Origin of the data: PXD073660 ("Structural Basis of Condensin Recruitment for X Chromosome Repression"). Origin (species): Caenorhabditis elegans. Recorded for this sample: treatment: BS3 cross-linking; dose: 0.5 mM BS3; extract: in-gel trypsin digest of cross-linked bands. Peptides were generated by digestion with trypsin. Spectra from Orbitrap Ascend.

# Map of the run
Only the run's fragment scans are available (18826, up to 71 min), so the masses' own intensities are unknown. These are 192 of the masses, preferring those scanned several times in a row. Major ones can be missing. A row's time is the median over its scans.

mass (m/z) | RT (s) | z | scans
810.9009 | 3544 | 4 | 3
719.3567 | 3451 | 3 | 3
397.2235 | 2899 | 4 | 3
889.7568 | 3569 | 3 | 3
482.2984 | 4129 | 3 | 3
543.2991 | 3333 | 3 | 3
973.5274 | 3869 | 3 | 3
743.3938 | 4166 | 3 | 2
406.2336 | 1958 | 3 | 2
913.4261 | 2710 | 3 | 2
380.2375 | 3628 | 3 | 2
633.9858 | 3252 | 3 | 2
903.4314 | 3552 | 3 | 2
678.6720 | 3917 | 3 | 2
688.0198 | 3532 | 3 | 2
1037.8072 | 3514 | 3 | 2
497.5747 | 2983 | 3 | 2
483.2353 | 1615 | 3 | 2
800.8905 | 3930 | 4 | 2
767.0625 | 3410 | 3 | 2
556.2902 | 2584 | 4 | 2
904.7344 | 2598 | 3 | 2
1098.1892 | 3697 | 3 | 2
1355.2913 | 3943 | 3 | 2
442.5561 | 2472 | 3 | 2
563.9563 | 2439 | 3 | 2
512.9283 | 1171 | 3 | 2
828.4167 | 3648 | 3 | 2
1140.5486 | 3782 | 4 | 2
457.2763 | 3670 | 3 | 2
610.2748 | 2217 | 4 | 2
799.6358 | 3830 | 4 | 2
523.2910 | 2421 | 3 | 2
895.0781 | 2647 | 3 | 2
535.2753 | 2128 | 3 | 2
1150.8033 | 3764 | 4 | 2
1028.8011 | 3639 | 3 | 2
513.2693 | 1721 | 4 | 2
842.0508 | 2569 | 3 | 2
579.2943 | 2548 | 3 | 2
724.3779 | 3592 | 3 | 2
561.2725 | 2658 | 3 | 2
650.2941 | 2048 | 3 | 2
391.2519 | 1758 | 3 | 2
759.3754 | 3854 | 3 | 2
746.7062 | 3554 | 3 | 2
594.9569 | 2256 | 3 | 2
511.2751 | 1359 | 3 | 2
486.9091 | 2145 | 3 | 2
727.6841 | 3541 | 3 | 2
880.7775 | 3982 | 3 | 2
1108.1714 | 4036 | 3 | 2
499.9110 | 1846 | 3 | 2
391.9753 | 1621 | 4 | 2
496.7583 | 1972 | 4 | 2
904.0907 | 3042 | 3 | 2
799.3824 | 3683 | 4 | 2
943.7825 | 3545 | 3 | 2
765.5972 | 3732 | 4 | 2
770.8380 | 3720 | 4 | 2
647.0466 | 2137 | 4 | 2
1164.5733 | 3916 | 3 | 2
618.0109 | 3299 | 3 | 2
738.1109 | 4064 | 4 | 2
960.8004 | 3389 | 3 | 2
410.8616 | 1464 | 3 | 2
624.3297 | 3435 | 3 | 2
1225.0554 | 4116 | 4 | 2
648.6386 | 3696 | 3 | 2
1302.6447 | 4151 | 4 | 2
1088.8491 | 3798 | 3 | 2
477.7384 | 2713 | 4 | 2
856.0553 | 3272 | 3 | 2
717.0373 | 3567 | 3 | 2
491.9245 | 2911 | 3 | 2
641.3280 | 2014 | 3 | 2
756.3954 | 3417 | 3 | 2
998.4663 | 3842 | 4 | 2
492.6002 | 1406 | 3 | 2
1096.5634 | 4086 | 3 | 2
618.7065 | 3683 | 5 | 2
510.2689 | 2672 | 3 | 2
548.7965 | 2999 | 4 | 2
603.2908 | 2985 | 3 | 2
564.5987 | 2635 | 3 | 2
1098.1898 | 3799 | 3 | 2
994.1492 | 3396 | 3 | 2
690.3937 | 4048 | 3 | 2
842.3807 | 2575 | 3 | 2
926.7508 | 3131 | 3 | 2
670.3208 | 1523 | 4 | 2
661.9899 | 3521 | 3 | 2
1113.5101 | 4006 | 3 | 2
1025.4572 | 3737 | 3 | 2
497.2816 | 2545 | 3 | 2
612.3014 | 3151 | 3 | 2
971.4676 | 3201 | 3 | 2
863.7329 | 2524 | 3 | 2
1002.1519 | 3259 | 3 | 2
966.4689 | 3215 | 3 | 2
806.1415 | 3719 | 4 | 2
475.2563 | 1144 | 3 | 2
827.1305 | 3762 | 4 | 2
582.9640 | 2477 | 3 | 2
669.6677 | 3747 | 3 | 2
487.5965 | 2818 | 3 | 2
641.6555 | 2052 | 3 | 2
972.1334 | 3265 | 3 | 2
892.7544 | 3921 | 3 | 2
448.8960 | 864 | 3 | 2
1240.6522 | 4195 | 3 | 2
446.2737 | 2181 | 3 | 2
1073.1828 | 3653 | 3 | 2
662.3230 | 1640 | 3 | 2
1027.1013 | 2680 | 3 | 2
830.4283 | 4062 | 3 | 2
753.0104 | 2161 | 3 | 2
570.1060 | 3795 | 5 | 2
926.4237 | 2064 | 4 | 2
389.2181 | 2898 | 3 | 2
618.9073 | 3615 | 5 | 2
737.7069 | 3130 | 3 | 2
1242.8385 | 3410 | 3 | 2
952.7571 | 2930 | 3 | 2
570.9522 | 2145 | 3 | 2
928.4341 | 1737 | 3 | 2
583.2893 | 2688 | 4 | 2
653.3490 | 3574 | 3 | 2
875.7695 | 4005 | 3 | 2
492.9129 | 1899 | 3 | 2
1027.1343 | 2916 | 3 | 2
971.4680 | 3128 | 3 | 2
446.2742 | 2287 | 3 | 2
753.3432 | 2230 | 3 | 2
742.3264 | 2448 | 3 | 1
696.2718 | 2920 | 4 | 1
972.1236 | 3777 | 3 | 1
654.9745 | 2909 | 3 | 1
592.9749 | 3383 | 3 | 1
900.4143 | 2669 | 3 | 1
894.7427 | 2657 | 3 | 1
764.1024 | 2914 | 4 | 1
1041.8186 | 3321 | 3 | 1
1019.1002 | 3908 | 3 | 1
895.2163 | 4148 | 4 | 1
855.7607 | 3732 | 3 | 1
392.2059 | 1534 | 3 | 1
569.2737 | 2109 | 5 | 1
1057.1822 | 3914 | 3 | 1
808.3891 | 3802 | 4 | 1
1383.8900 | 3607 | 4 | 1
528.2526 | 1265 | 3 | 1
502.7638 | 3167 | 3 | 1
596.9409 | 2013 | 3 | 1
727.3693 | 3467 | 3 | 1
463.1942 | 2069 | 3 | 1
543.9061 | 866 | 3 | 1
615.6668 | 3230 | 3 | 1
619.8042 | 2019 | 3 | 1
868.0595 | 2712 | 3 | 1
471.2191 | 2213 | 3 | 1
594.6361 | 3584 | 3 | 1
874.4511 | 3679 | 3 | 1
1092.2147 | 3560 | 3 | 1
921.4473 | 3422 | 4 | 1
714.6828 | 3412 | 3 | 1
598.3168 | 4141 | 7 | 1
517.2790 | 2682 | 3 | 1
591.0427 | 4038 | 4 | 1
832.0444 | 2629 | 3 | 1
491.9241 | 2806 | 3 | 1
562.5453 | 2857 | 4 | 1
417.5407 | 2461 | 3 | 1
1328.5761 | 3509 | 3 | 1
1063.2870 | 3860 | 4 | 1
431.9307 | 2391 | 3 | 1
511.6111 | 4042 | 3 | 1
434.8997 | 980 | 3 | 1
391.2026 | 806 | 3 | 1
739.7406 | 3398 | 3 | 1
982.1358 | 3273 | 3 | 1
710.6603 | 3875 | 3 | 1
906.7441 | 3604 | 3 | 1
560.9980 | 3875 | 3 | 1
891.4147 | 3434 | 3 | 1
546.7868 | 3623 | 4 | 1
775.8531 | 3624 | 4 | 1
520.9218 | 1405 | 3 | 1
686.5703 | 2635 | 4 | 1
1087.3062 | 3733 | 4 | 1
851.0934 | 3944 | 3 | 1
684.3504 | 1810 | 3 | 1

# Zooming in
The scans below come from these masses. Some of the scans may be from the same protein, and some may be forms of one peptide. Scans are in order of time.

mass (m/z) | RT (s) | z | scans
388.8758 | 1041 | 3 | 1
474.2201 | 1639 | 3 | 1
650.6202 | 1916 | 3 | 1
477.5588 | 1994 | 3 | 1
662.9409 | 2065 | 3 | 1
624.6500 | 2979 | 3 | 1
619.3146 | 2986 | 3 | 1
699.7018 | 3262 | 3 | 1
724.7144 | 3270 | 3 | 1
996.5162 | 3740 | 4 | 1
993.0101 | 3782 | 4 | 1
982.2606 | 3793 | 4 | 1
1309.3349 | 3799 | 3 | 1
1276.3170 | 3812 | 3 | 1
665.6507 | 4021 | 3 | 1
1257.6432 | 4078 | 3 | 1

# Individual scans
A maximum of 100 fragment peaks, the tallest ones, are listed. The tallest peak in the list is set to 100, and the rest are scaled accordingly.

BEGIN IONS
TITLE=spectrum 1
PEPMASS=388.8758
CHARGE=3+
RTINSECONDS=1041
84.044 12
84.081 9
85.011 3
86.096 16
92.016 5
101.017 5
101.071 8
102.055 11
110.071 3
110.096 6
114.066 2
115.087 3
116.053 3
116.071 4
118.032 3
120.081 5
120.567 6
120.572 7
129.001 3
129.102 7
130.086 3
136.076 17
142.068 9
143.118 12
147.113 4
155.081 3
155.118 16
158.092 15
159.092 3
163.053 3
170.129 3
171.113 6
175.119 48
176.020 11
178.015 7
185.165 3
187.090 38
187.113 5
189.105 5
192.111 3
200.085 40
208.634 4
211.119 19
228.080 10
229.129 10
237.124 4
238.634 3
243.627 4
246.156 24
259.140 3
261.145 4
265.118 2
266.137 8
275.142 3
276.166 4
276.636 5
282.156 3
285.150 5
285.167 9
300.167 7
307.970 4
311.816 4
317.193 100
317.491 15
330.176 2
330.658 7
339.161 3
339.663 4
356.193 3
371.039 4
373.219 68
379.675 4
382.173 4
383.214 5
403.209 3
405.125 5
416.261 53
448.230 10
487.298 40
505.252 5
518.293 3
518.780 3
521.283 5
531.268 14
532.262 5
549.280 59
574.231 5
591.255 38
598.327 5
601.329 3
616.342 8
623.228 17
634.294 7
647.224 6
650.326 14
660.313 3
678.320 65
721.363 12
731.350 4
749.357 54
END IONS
Annotated peaks: y3 (317.193), b5 (678.320), b4 (549.280), b6 (749.357), y4 (416.261), y1 (175.119), y5 (487.298), y2 (246.156), immonium Y (136.076), y1-NH3 (158.092), b4-H2O (531.268), a5 (650.326), int AV-CO (143.118), a6 (721.363), immonium E-H2O (84.044), immonium E (102.055), b3 (448.230), y2-NH3 (229.129), b2 (285.167), y6 (616.342), b4-H2O²⁺ (266.137), a1 (101.071), y3-NH3 (300.167), b5-H2O²⁺ (330.658), int AV (171.113), a4 (521.283), y6-H2O (598.327), int YT-CO (237.124), b6-H2O (731.350), b5²⁺ (339.663), y4²⁺ (208.634), b4²⁺ (275.142), y9²⁺ (518.780), b5-H2O (660.313), int YT (265.118)
Possible sequences:
1. [Carbamidomethyl]-ARYTEAVAAR	90%
From: Chromosome condensation protein dpy-27 (dpy-27, P48996)

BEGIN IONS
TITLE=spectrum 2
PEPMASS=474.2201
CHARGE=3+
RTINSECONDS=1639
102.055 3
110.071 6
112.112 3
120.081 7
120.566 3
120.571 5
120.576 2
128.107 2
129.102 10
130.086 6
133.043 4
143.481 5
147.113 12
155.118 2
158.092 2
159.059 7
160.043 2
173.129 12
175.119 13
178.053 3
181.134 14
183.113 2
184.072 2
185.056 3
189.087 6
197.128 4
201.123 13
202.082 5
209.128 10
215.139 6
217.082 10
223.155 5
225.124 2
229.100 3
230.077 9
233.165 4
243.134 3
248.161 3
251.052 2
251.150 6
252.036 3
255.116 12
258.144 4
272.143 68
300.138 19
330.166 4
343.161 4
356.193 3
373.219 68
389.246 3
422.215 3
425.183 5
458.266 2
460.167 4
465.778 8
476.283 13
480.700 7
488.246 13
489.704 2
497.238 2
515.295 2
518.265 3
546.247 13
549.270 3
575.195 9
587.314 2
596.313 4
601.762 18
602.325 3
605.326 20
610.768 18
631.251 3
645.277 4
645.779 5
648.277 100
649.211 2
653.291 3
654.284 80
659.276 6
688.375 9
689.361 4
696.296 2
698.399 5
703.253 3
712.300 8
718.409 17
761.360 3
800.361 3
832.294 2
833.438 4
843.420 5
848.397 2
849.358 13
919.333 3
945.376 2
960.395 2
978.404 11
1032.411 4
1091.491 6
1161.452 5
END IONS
Annotated peaks: y10²⁺ (654.284), y9-H2O²⁺ (601.762), y9²⁺ (610.768), b2 (201.123), y6 (849.358), y8²⁺ (546.247), y1 (147.113), a2 (173.129), y7 (978.404), y1-H2O (129.102), y5 (712.300), y7-H2O²⁺ (480.700), y1-NH3 (130.086), y8 (1091.491), immonium H (110.071), y6²⁺ (425.183), y10-H2O²⁺ M+1 (645.779), y10-H2O²⁺ (645.277), y2-H2O (258.144), b8 (1032.411), b3 (330.166), immonium C(cam) (133.043), y4 (549.270), immonium E (102.055), y7²⁺ (489.704), y7-H2O (960.395), b2-H2O (183.113)
Possible sequences:
1. LSELEHM[Dioxidation]C[Carbamidomethyl]LEK	90%
From: Chromosome condensation protein dpy-27 (dpy-27, P48996)

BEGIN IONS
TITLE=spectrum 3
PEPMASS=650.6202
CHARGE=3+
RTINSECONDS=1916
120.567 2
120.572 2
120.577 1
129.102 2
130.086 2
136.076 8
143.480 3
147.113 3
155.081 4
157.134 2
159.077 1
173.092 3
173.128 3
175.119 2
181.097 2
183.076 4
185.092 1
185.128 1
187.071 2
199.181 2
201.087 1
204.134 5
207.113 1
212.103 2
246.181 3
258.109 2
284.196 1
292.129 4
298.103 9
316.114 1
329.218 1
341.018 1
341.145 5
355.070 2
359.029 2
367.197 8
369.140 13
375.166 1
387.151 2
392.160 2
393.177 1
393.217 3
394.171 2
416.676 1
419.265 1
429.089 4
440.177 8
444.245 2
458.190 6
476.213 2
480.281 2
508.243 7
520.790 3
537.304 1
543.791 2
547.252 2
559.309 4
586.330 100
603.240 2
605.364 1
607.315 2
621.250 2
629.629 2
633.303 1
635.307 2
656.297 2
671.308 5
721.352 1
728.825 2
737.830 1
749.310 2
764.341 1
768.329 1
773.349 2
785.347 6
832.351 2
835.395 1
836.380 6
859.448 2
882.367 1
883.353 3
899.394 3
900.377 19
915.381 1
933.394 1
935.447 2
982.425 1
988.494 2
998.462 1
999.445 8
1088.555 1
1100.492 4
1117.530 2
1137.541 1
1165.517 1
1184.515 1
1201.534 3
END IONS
Annotated peaks: y7 (900.377), b4-H2O (369.140), b3-H2O (298.103), immonium Y (136.076), y8 (999.445), b5-H2O (440.177), y4 (508.243), y6 (785.347), b5 (458.190), y7-CH4SO (836.380), y5 (671.308), y9 (1100.492), b2-H2O (183.076), y10 (1201.534), y3 (393.217), a2 (173.092), y1 (147.113), y7-NH3 (883.353), y2 (246.181), b6 (621.250), int ADA (258.109), y1-H2O (129.102), b6-H2O (603.240), y1-NH3 (130.086), y11-H2O²⁺ (656.297), b7 (749.310), y13-H2O²⁺ (773.349), y4-CH4SO (444.245), b8-H2O (832.351), y8-CH4SO (935.447), b4 (387.151), b2 (201.087), b9-H2O (933.394), y3-CH4SO (329.218), y7-H2O (882.367), b3 (316.114), y6²⁺ (393.177), y6-CH4SO (721.352), y10-CH4SO (1137.541), y10-NH3 (1184.515), y6-NH3 (768.329), y8-NH3 (982.425), y12-H2O²⁺ (737.830)
Possible sequences:
1. EADAAYQTTVDNYN[Deamidated]M[Oxidation]VK	99%
From: Chromosome condensation protein dpy-27 (dpy-27, P48996)

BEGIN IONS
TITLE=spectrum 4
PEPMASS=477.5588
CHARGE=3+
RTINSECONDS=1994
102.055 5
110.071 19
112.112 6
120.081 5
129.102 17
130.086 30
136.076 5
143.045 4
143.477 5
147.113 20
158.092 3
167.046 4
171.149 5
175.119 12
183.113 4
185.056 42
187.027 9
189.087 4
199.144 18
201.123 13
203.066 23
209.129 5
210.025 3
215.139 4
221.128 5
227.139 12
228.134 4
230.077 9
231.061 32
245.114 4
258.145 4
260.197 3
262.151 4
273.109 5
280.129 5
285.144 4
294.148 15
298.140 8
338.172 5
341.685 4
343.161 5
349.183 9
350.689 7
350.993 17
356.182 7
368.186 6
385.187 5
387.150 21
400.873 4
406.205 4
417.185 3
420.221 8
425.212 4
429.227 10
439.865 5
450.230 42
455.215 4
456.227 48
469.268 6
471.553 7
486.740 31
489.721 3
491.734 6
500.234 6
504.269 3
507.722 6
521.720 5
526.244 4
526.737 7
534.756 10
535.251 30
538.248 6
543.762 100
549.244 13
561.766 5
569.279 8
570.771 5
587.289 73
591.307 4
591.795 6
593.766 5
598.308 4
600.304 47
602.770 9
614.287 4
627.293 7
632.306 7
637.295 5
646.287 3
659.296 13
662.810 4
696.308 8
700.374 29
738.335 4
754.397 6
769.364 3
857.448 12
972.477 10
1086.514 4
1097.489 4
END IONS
Annotated peaks: precursor-CH4SO³⁺ (456.227), y1-NH3 (130.086), y1 (147.113), immonium H (110.071), a2 (199.144), y1-H2O (129.102), b2 (227.139), y9²⁺ (602.770), y5 (696.308), precursor-H2O³⁺ (471.553), b3 (356.182), y5-CH4SO (632.306), y8²⁺ (538.248), a1 (112.112), b6²⁺ (368.186), b4 (469.268), y9-H2O²⁺ (593.766), b3-H2O (338.172), y6-CH4SO²⁺ (385.187), b8²⁺ (521.720), immonium E (102.055), b2-H2O (209.129), y9-CH4SO²⁺ (570.771), y10-CH4SO²⁺ (614.287), y2-H2O (258.145), b5 (598.308), y6²⁺ (417.185), y10²⁺ (646.287), y6-CH4SO (769.364)
Possible sequences:
1. [Delta:H(2)C(2)]-LSELEHM[Oxidation]C[Carbamidomethyl]LEK	75%
From: Chromosome condensation protein dpy-27 (dpy-27, P48996), if the peptide is right

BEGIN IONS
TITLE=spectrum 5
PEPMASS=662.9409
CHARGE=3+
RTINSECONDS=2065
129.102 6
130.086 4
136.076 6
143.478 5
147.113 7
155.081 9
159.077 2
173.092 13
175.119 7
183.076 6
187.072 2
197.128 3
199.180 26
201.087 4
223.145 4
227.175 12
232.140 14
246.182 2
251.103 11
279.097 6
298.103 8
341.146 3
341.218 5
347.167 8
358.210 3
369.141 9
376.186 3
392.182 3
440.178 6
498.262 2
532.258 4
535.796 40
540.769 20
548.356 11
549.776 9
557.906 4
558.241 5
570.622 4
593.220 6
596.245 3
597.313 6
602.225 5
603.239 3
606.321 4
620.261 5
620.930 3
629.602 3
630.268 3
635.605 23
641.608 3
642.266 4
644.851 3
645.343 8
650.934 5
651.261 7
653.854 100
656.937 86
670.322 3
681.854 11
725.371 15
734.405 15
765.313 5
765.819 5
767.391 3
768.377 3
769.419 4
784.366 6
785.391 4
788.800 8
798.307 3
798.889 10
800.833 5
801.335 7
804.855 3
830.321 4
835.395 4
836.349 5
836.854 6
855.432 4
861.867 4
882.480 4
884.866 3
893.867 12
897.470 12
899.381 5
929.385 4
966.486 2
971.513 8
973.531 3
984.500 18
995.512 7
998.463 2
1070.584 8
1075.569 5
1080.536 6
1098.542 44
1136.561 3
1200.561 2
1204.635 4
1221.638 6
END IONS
Annotated peaks: nothing assigned
Possible sequences: not identified

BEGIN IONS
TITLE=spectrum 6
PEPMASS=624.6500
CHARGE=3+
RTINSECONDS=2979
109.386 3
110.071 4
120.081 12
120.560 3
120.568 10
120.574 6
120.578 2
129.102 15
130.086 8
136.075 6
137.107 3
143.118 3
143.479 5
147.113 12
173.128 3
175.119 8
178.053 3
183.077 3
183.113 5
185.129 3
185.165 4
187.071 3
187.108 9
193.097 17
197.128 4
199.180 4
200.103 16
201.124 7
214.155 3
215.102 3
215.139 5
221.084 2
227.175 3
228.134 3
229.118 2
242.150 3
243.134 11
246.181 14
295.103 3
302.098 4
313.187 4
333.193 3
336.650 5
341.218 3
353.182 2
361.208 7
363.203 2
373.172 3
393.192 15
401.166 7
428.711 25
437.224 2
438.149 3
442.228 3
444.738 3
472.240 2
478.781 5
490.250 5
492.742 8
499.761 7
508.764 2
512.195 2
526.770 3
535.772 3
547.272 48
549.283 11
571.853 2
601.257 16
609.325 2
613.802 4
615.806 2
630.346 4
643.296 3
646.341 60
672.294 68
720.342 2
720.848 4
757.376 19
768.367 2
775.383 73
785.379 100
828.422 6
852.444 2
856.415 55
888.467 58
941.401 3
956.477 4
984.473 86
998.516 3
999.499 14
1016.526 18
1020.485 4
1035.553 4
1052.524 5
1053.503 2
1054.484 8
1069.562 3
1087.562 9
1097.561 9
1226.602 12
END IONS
Annotated peaks: b7 (785.379), b9 (984.473), y7 (775.383), b6 (672.294), y6 (646.341), y8 (888.467), b8 (856.415), y5 (547.272), b8²⁺ (428.711), y7-H2O (757.376), y9 (1016.526), b5 (601.257), int AQ (200.103), b7²⁺ (393.192), y1-H2O (129.102), y9-NH3 (999.499), y2 (246.181), b11 (1226.602), y1 (147.113), int LE (243.134), b10²⁺ (549.283), b10 (1097.561), int DV-CO (187.108), y10 (1087.562), b9²⁺ (492.742), y1-NH3 (130.086), y9-H2O²⁺ (499.761), y3 (361.208), int EV-CO (201.124), int VGED (401.166), a8 (828.422), y4 (490.250), int LE-CO (215.139), b6²⁺ (336.650), int GED (302.098), a9 (956.477), b11²⁺ (613.802), int LAQ (313.187), y8²⁺ (444.738), int DV (215.102), int QL (242.150), y10-NH3²⁺ (535.772), int QL-CO (214.155), y9-H2O (998.516), int AD (187.071), int AL (185.129), int AQLE (442.228), y10-H2O (1069.562), int EV (229.118), y9²⁺ (508.764), y4-H2O (472.240)
Possible sequences:
1. [Acetyl]-RSEADALAQLEVGEDVK	25%
From: Chromosome condensation protein dpy-27 (dpy-27, P48996), if the peptide is right

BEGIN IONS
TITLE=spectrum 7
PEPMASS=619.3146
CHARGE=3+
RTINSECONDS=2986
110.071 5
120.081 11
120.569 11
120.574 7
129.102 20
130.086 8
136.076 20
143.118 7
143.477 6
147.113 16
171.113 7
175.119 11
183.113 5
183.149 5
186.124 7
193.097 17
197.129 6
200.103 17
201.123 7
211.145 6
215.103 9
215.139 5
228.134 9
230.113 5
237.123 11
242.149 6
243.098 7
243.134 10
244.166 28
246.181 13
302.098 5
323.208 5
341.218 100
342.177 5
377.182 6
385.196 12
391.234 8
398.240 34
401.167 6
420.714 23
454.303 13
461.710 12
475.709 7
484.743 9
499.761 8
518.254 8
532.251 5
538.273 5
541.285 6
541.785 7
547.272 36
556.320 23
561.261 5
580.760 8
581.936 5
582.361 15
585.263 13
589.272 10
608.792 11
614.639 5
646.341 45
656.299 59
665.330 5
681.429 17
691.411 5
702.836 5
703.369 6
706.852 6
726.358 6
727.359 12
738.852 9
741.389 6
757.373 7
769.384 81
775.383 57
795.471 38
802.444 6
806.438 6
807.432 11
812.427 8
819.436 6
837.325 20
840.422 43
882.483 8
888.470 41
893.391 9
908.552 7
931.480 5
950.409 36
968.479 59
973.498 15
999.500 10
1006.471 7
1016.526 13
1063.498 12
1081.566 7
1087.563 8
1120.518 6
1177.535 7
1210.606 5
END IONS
Annotated peaks: b7 (769.384), b9 (968.479), b6 (656.299), y7 (775.383), y6 (646.341), b8 (840.422), y8 (888.470), y5 (547.272), b8²⁺ (420.714), y1-H2O (129.102), b3²⁺ (200.103), y1 (147.113), b5 (585.263), y2 (246.181), y9 (1016.526), b7²⁺ (385.196), y9-NH3 (999.500), int LE (243.134), int DV (215.103), b9²⁺ (484.743), y1-NH3 (130.086), y9-H2O²⁺ (499.761), a8 (812.427), y10 (1087.563), y7-H2O (757.373), b10²⁺ M+1 (541.785), b10 (1081.566), b10²⁺ (541.285), a7 (741.389), int VGED (401.167), int QL (242.149), b11 (1210.606), int GED (302.098), int LE-CO (215.139)
Possible sequences:
1. [Delta:H(2)C(2)]-RSEADALAQLEVGEDVK	40%
From: Chromosome condensation protein dpy-27 (dpy-27, P48996), if the peptide is right

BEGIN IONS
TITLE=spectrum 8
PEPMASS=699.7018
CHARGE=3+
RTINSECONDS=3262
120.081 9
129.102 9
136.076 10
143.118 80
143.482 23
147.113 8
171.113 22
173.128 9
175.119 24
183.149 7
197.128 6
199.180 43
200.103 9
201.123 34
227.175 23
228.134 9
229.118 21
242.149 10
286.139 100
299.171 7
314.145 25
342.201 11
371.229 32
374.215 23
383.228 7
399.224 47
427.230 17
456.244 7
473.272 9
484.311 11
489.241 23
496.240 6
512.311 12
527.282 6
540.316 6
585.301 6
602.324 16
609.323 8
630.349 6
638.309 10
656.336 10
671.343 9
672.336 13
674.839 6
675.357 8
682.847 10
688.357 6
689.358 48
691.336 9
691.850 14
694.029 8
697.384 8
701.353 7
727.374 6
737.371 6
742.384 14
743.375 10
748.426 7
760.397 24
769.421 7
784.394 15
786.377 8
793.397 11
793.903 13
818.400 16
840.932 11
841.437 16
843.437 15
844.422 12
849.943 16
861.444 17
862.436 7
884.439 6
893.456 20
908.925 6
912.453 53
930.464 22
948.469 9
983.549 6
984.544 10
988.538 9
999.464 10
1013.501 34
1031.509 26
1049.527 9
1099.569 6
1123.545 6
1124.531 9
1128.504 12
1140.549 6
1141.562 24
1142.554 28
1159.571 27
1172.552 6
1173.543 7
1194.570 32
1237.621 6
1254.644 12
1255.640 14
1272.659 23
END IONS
Annotated peaks: nothing assigned
Possible sequences: not identified

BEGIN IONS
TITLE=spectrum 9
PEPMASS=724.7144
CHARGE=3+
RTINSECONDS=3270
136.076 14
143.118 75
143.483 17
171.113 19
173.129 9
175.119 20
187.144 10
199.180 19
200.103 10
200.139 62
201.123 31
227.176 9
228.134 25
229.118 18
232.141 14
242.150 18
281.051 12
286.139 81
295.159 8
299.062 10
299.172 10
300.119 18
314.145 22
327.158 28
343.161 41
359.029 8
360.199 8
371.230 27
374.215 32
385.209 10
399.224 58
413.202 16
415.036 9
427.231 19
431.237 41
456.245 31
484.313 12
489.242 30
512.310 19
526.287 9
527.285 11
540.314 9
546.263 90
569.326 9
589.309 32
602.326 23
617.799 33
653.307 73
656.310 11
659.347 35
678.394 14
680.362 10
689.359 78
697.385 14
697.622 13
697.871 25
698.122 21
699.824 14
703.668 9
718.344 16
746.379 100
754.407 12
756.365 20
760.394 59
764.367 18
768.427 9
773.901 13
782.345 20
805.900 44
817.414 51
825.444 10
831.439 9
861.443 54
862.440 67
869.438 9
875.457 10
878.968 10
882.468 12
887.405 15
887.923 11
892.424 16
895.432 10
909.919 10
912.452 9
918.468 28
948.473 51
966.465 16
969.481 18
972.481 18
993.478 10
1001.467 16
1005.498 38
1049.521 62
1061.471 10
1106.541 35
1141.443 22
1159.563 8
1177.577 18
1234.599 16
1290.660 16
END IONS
Annotated peaks: y6 (689.359), a2 (200.139), y10 (1049.521), y7 (760.394), y8 (861.443), y9 (948.473), b3 (343.161), y3 (374.215), b4 (456.245), y4 (489.242), b2 (228.134), y5 (602.326), int NAQ (314.145), y1 (175.119), int INAQ (427.231), y11 (1177.577), y12 (1290.660), b7 (754.407), b8 (882.468), int INA (299.172), b5 (569.326), y11-H2O (1159.563)
Possible sequences:
1. [Carbamidomethyl]-GIDIINAQLQTSTASIDAQR	20%
2. GIDIINAQLQTSTASID[Carbamidomethyl]AQR	20%
3. GID[Carbamidomethyl]IINAQLQTSTASIDAQR	5%
Too few site-determining ions to place the modification firmly.
From: Chromosome condensation protein dpy-27 (dpy-27, P48996), if the peptide is right

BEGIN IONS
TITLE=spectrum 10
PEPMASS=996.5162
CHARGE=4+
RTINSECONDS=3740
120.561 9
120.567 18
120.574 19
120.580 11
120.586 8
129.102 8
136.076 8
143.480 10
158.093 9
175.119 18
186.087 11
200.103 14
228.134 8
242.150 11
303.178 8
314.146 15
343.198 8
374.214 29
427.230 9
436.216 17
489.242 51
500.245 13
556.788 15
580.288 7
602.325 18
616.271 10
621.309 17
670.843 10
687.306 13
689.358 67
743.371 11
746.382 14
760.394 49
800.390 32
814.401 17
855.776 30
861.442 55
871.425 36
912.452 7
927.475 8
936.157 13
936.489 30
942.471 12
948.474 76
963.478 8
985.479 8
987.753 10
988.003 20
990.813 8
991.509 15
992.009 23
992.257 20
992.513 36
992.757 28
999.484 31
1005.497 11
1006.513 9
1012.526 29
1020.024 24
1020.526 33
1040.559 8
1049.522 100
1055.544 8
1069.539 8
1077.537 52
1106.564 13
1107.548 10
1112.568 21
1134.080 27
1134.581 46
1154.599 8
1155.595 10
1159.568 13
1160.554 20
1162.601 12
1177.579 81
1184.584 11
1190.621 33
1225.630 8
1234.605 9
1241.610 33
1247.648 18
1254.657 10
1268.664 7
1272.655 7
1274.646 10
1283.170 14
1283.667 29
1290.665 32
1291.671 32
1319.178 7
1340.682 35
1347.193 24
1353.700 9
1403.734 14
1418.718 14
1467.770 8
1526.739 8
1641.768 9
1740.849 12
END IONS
Annotated peaks: y10 (1049.522), y11 (1177.579), y9 (948.474), y6 (689.358), y8 (861.442), b20²⁺ (1077.537), y4 (489.242), y7 (760.394), b21²⁺ M+1 (1134.581), b8 (871.425), precursor-NH3⁴⁺ M+1 (992.513), b12 (1340.682), b19²⁺ M+1 (1020.526), b11 (1241.610), b22²⁺ (1190.621), b7 (800.390), y12 M+1 (1291.671), y12 (1290.665), b9 (999.484), b24³⁺ (855.776), b26³⁺ M+1 (936.489), y3 (374.214), b24²⁺ M+1 (1283.667), b28³⁺ (1012.526), precursor-NH3⁴⁺ M+2 (992.757), b21²⁺ (1134.080), b25²⁺ (1347.193), b19²⁺ (1020.024), precursor-H2O⁴⁺ (992.009), b10 (1112.568), y11-NH3 (1160.554), precursor-NH3⁴⁺ (992.257), y1 (175.119), y5 (602.325), b23²⁺ (1247.648), b8²⁺ (436.216), b11²⁺ (621.309), int NAQ (314.146), b10²⁺ (556.788), int AQ (200.103), b26²⁺ (1403.734), y13 (1418.718), b24²⁺ (1283.170), b6 (687.306), b9²⁺ (500.245), b26³⁺ (936.157), y11-H2O (1159.568), b16 (1740.849), y7-NH3 (743.371), int NA (186.087), int QL (242.150), b24-NH3²⁺ (1274.646), b5 (616.271), b12²⁺ (670.843), y1-NH3 (158.093), b15 (1641.768), int INAQ (427.230), int IN (228.134), y2 (303.178), int DVK (343.198), b14 (1526.739), b27²⁺ (1467.770), b18²⁺ (963.478), y12-H2O (1272.655), y11-H2O²⁺ (580.288)
Possible sequences:
1. RSEAD[Carbamidomethyl]ALAQLEVGEDVKGIDIINAQLQTSTASIDAQR	35%
2. RSE[Carbamidomethyl]ADALAQLEVGEDVKGIDIINAQLQTSTASIDAQR	30%
Too few site-determining ions to place the modification firmly.
From: Chromosome condensation protein dpy-27 (dpy-27, P48996), if the peptide is right

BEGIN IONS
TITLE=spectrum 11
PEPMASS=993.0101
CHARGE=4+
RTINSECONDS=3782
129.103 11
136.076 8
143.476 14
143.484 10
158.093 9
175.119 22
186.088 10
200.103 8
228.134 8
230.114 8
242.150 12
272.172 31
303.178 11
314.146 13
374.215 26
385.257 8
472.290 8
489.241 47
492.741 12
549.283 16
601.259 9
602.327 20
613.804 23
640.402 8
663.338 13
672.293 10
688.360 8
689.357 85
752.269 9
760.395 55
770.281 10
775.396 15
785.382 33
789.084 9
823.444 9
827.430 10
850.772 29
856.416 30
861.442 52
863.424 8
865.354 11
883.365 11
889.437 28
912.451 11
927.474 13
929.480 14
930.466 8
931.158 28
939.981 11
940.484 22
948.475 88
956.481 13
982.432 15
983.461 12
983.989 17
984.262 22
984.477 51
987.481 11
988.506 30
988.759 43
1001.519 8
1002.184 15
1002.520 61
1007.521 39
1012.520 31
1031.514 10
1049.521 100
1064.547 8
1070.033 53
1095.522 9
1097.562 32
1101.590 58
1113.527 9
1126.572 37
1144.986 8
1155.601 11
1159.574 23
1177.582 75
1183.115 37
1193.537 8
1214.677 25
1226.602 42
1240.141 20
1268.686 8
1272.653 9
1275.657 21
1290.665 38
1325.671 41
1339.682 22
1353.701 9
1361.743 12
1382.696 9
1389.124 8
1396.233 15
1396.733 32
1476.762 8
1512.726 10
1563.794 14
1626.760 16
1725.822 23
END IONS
Annotated peaks: y10 (1049.521), y9 (948.475), y6 (689.357), y11 (1177.582), y7 (760.395), y8 (861.442), y4 (489.241), precursor-NH3⁴⁺ (988.759), y12 (1290.665), b26²⁺ (1396.733), precursor-H2O⁴⁺ (988.506), y3 (374.215), y11-H2O (1159.574), y1 (175.119), y5 (602.327), int NAQ (314.146), b18²⁺ (956.481), y2 (303.178), y10-H2O (1031.514), b23³⁺ (827.430), y1-NH3 (158.093), y12-H2O (1272.653), y9-H2O (930.466)
Possible sequences:
1. RSEADALAQLEVGEDVK[Carbamyl]GIDIINAQLQTSTASIDAQR	40%
From: Chromosome condensation protein dpy-27 (dpy-27, P48996), if the peptide is right

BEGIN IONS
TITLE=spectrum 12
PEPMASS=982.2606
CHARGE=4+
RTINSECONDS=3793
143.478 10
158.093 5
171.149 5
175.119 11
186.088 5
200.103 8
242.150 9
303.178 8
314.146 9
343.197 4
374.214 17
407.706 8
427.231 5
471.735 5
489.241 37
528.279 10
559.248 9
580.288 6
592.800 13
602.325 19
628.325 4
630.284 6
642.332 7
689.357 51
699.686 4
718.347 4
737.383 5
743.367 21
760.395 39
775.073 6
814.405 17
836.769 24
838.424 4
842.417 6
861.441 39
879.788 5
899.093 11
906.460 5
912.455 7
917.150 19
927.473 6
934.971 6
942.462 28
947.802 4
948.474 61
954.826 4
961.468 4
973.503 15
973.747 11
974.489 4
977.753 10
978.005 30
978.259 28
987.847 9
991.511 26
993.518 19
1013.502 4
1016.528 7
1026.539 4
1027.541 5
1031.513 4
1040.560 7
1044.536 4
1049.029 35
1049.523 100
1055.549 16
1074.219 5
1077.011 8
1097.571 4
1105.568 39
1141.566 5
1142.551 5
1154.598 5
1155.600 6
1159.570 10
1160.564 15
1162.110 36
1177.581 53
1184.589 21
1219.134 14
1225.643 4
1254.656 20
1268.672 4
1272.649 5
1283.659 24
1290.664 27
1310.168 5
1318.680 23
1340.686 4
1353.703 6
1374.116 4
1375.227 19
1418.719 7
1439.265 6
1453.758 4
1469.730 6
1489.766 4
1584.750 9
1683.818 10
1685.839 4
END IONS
Annotated peaks: y10 (1049.523), y9 (948.474), y11 (1177.581), y6 (689.357), y7 (760.395), y8 (861.441), b21²⁺ (1105.568), y4 (489.241), b22²⁺ (1162.110), b20²⁺ (1049.029), precursor-NH3⁴⁺ (978.005), precursor-NH3⁴⁺ M+1 (978.259), b9 (942.462), y12 (1290.664), b19²⁺ (991.511), b12 (1283.659), b24³⁺ (836.769), b25²⁺ (1318.680), b11 (1184.589), b7 (743.367), b24²⁺ (1254.656), b26²⁺ (1375.227), b28³⁺ (993.518), y5 (602.325), b26³⁺ (917.150), b8 (814.405), y3 (374.214), b10 (1055.549), y11-NH3 (1160.564), b23²⁺ (1219.134), b11²⁺ (592.800), y1 (175.119), b16 (1683.818), y11-H2O (1159.570), b10²⁺ (528.279), precursor-H2O⁴⁺ (977.753), int NAQ (314.146), b5 (559.248), int QL (242.150), b15 (1584.750), int AQ (200.103), b8²⁺ (407.706), y2 (303.178), y13 (1418.719), b12²⁺ (642.332), b22³⁺ (775.073), b14 (1469.730), b6 (630.284), b16²⁺ (842.417), y11-H2O²⁺ (580.288), b18²⁺ (934.971), int NA (186.088), y12-H2O (1272.649), b9²⁺ (471.735), b17²⁺ (906.460), b21³⁺ (737.383), int INAQ (427.231), b25-NH3²⁺ (1310.168), y1-NH3 (158.093), int DVK (343.197), y14 (1489.766), y10-H2O (1031.513), b13 (1340.686), b20³⁺ (699.686)
Possible sequences:
1. RSEADALAQLEVGEDVKGIDIINAQLQTSTASIDAQR	99%
From: Chromosome condensation protein dpy-27 (dpy-27, P48996)

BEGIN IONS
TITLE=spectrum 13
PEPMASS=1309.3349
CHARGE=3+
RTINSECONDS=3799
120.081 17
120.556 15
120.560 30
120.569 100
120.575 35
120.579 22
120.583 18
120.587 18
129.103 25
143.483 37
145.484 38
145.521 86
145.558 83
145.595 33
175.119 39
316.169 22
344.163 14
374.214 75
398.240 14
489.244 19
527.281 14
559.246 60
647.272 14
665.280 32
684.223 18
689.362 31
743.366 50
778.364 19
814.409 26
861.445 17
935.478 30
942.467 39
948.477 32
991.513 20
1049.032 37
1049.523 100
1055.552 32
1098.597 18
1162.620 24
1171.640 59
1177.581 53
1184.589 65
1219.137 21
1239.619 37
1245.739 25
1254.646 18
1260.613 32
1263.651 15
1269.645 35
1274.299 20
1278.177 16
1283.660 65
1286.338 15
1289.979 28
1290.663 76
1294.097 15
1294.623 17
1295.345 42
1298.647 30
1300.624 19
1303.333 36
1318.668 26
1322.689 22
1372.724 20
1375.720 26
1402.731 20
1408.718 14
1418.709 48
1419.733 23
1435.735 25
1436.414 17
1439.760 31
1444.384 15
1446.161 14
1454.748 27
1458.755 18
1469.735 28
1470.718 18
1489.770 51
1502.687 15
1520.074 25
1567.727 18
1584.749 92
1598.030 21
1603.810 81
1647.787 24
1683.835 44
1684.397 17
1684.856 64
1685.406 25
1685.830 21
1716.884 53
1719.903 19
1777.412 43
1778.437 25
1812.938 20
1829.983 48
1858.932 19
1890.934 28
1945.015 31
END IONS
Same neutral mass as scan 12, in a different charge state and at about the same time. The peaks in common include scan 12's y6, y8, y9, y10, y11, y12, y13 and y14.
Annotated peaks: y10 (1049.523), b15 (1584.749), y15 (1603.810), y12 (1290.663), y3 (374.214), b12 (1283.660), b11 (1184.589), b5 (559.246), y22²⁺ (1171.640), y11 (1177.581), y16 (1716.884), y14 (1489.770), b7 (743.366), y13 (1418.709), y17 (1829.983), b16 (1683.835), y34²⁺ (1777.412), b9 (942.467), y1 (175.119), b20²⁺ (1049.032), precursor-H2O³⁺ (1303.333), y9 (948.477), b10 (1055.552), y18 (1945.015), y6 (689.362), b14 (1469.735), b8 (814.409), b25²⁺ (1318.668), y22-H2O²⁺ (1162.620), b13-H2O (1322.689), b23²⁺ (1219.137), b19²⁺ (991.513), y17-NH3 (1812.938), y4 (489.244), b24²⁺ (1254.646), b15-NH3 (1567.727), y8 (861.445), y32²⁺ (1684.397)
Possible sequences:
1. RSEADALAQLEVGEDVKGIDIINAQLQTSTASIDAQR	90%
From: Chromosome condensation protein dpy-27 (dpy-27, P48996)

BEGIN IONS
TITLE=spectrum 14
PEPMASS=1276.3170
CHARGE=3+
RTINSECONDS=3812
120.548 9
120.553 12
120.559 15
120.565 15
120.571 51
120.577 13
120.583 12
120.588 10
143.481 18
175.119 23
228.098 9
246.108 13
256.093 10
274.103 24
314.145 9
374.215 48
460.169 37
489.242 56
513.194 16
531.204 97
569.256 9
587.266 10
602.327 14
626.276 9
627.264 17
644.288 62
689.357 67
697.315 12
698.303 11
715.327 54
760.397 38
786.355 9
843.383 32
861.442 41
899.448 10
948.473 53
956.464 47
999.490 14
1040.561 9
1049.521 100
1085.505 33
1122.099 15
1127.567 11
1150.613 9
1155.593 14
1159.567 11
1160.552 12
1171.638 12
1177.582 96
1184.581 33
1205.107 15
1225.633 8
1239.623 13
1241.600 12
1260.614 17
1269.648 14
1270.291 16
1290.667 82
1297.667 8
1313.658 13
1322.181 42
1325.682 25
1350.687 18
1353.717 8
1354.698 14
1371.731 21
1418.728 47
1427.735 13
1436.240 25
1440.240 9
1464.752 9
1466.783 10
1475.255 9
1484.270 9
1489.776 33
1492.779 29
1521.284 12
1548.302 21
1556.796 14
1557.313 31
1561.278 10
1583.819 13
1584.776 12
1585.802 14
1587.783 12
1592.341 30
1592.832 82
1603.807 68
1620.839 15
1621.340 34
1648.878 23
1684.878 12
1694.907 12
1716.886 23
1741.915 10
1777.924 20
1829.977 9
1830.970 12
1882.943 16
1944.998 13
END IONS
Relative to scan 13, this peptide measures about 99.05 Da lighter. The peaks in common include that scan's y12, y13, y14, y15, y16, y17, y18 and y22²⁺. Shifted by that mass, divided by the ion's charge: that scan's b12 to 1184.581 (b11 here), b20²⁺ to 999.490 (b19²⁺ here), b24²⁺ to 1205.107 (b23²⁺ here).
Annotated peaks: y10 (1049.521), b5 (531.204), y11 (1177.582), y12 (1290.667), y30²⁺ M+1 (1592.832), y15 (1603.807), y6 (689.357), b6 (644.288), y4 (489.242), b7 (715.327), y9 (948.473), y3 (374.215), b9 (956.464), y13 (1418.728), y25²⁺ (1322.181), y8 (861.442), y7 (760.397), b4 (460.169), b11 (1184.581), b10 (1085.505), y14 (1489.776), b8 (843.383), y30²⁺ (1592.341), y28²⁺ (1492.779), y27²⁺ (1436.240), b25²⁺ (1325.682), b2 (274.103), y1 (175.119), y16 (1716.886), y31²⁺ (1648.878), y26²⁺ (1371.731), y29-NH3²⁺ (1548.302), b24-NH3²⁺ (1260.614), b5-H2O (513.194), b18 (1882.943), y21²⁺ (1122.099), b23²⁺ (1205.107), y5 (602.327), y29²⁺ (1556.796), b19²⁺ (999.490), y15-H2O (1585.802), y30-NH3²⁺ (1583.819), a2 (246.108), y27-NH3²⁺ (1427.735), y25-NH3²⁺ (1313.658), y18 (1944.998), b12 (1241.600), y11-NH3 (1160.552), y22²⁺ (1171.638), y17 M+1 (1830.970), b7-H2O (697.315), y11-H2O (1159.567), y33²⁺ (1741.915), b30-NH3²⁺ (1561.278), b2-H2O (256.093), b6-H2O (626.276), int NAQ (314.145), y17 (1829.977), b28-NH3²⁺ (1475.255), y28-NH3²⁺ (1484.270), b27²⁺ (1440.240)
Possible sequences:
1. SE[Carbamidomethyl]ADALAQLEVGEDVKGIDIINAQLQTSTASIDAQR	65%
From: Chromosome condensation protein dpy-27 (dpy-27, P48996), if the peptide is right

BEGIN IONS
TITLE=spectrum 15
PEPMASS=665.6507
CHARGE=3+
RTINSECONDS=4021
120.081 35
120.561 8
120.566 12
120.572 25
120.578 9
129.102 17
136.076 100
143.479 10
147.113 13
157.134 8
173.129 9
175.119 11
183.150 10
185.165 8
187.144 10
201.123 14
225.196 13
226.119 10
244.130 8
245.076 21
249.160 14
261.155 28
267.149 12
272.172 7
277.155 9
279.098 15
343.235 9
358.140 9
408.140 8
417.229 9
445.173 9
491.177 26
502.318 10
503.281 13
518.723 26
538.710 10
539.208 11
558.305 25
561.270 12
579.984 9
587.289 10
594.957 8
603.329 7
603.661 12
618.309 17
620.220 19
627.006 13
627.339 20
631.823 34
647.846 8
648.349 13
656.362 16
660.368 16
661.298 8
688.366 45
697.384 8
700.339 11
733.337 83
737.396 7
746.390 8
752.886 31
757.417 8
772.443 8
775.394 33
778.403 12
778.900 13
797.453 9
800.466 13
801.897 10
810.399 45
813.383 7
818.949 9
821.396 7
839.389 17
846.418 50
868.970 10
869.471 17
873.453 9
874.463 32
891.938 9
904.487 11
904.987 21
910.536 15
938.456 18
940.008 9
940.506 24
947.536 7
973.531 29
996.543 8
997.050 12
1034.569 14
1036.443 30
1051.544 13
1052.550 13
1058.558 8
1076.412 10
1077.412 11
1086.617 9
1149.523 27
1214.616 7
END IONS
Annotated peaks: immonium Y (136.076), y6 (733.337), y7 (846.418), y13²⁺ (810.399), y11²⁺ (688.366), y10²⁺ (631.823), y12²⁺ (752.886), b8 (1036.443), y2 (261.155), b9 (1149.523), b4 (491.177), b8²⁺ (518.723), y9²⁺ (558.305), b5 (620.220), y5 (618.309), y1-H2O (129.102), y11-CH4SO²⁺ (656.362), y13-CH4SO²⁺ M+1 (778.900), y4 (503.281), y1 (147.113), y13-CH4SO²⁺ (778.403), b3-H2O (358.140), int LM[Oxidation]R (417.229), y14²⁺ (891.938), int YDE (408.140), y2-NH3 (244.130), y14³⁺ (594.957)
Possible sequences:
1. [Gln->pyro-Glu]-QTYDELM[Oxidation]RIIDDLENK	99%
From: Chromosome condensation protein dpy-27 (dpy-27, P48996)

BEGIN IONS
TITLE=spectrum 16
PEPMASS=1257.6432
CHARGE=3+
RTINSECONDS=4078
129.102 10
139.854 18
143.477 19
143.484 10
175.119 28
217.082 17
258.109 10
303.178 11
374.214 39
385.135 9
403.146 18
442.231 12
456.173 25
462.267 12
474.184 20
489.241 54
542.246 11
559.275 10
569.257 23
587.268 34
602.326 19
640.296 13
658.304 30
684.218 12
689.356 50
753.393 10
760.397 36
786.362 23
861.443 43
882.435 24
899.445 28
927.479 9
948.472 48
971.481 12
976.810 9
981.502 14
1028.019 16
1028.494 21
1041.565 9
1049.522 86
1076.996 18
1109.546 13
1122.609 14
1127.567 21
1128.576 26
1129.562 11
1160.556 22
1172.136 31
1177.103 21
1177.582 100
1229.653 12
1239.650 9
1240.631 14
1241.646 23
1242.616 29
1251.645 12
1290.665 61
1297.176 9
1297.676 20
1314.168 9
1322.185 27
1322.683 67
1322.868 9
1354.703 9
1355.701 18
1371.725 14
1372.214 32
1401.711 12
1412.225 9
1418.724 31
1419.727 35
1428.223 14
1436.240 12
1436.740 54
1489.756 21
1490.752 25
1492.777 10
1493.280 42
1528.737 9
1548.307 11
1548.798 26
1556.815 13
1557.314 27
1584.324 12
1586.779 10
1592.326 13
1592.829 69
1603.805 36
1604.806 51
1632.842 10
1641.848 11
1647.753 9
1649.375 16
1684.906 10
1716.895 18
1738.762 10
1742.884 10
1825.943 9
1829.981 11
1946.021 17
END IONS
Annotated peaks: nothing assigned
Possible sequences: not identified

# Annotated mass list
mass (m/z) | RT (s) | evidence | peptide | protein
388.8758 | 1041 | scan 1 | [Carbamidomethyl]-ARYTEAVAAR | dpy-27
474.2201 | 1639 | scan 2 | LSELEHM[Dioxidation]C[Carbamidomethyl]LEK | dpy-27
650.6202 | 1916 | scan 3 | EADAAYQTTVDNYN[Deamidated]M[Oxidation]VK | dpy-27
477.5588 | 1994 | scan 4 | [Delta:H(2)C(2)]-LSELEHM[Oxidation]C[Carbamidomethyl]LEK (uncertain) | dpy-27, if the peptide is right
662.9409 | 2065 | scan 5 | no label | -
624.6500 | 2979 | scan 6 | [Acetyl]-RSEADALAQLEVGEDVK (only a guess) | dpy-27, if the peptide is right
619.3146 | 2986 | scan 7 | [Delta:H(2)C(2)]-RSEADALAQLEVGEDVK (only a guess) | dpy-27, if the peptide is right
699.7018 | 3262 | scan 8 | no label | -
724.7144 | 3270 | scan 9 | [Carbamidomethyl]-GIDIINAQLQTSTASIDAQR (only a guess) | dpy-27, if the peptide is right
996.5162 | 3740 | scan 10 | RSEAD[Carbamidomethyl]ALAQLEVGEDVKGIDIINAQLQTSTASIDAQR (only a guess) | dpy-27, if the peptide is right
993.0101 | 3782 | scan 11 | RSEADALAQLEVGEDVK[Carbamyl]GIDIINAQLQTSTASIDAQR (only a guess) | dpy-27, if the peptide is right
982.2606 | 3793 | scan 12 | RSEADALAQLEVGEDVKGIDIINAQLQTSTASIDAQR | dpy-27
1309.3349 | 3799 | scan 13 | RSEADALAQLEVGEDVKGIDIINAQLQTSTASIDAQR | dpy-27
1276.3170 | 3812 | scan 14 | SE[Carbamidomethyl]ADALAQLEVGEDVKGIDIINAQLQTSTASIDAQR (uncertain) | dpy-27, if the peptide is right
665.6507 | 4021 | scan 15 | [Gln->pyro-Glu]-QTYDELM[Oxidation]RIIDDLENK | dpy-27
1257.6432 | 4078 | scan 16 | no label | -

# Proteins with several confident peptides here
- Scans 1, 2, 3, 12, 13 and 15: 5 peptides of Chromosome condensation protein dpy-27 (dpy-27, P48996). These scans cover residues 953-1010 and 1012-1044 of its 1469 residues. Scans 4, 6, 7, 9, 10, 11 and 14 may belong here too.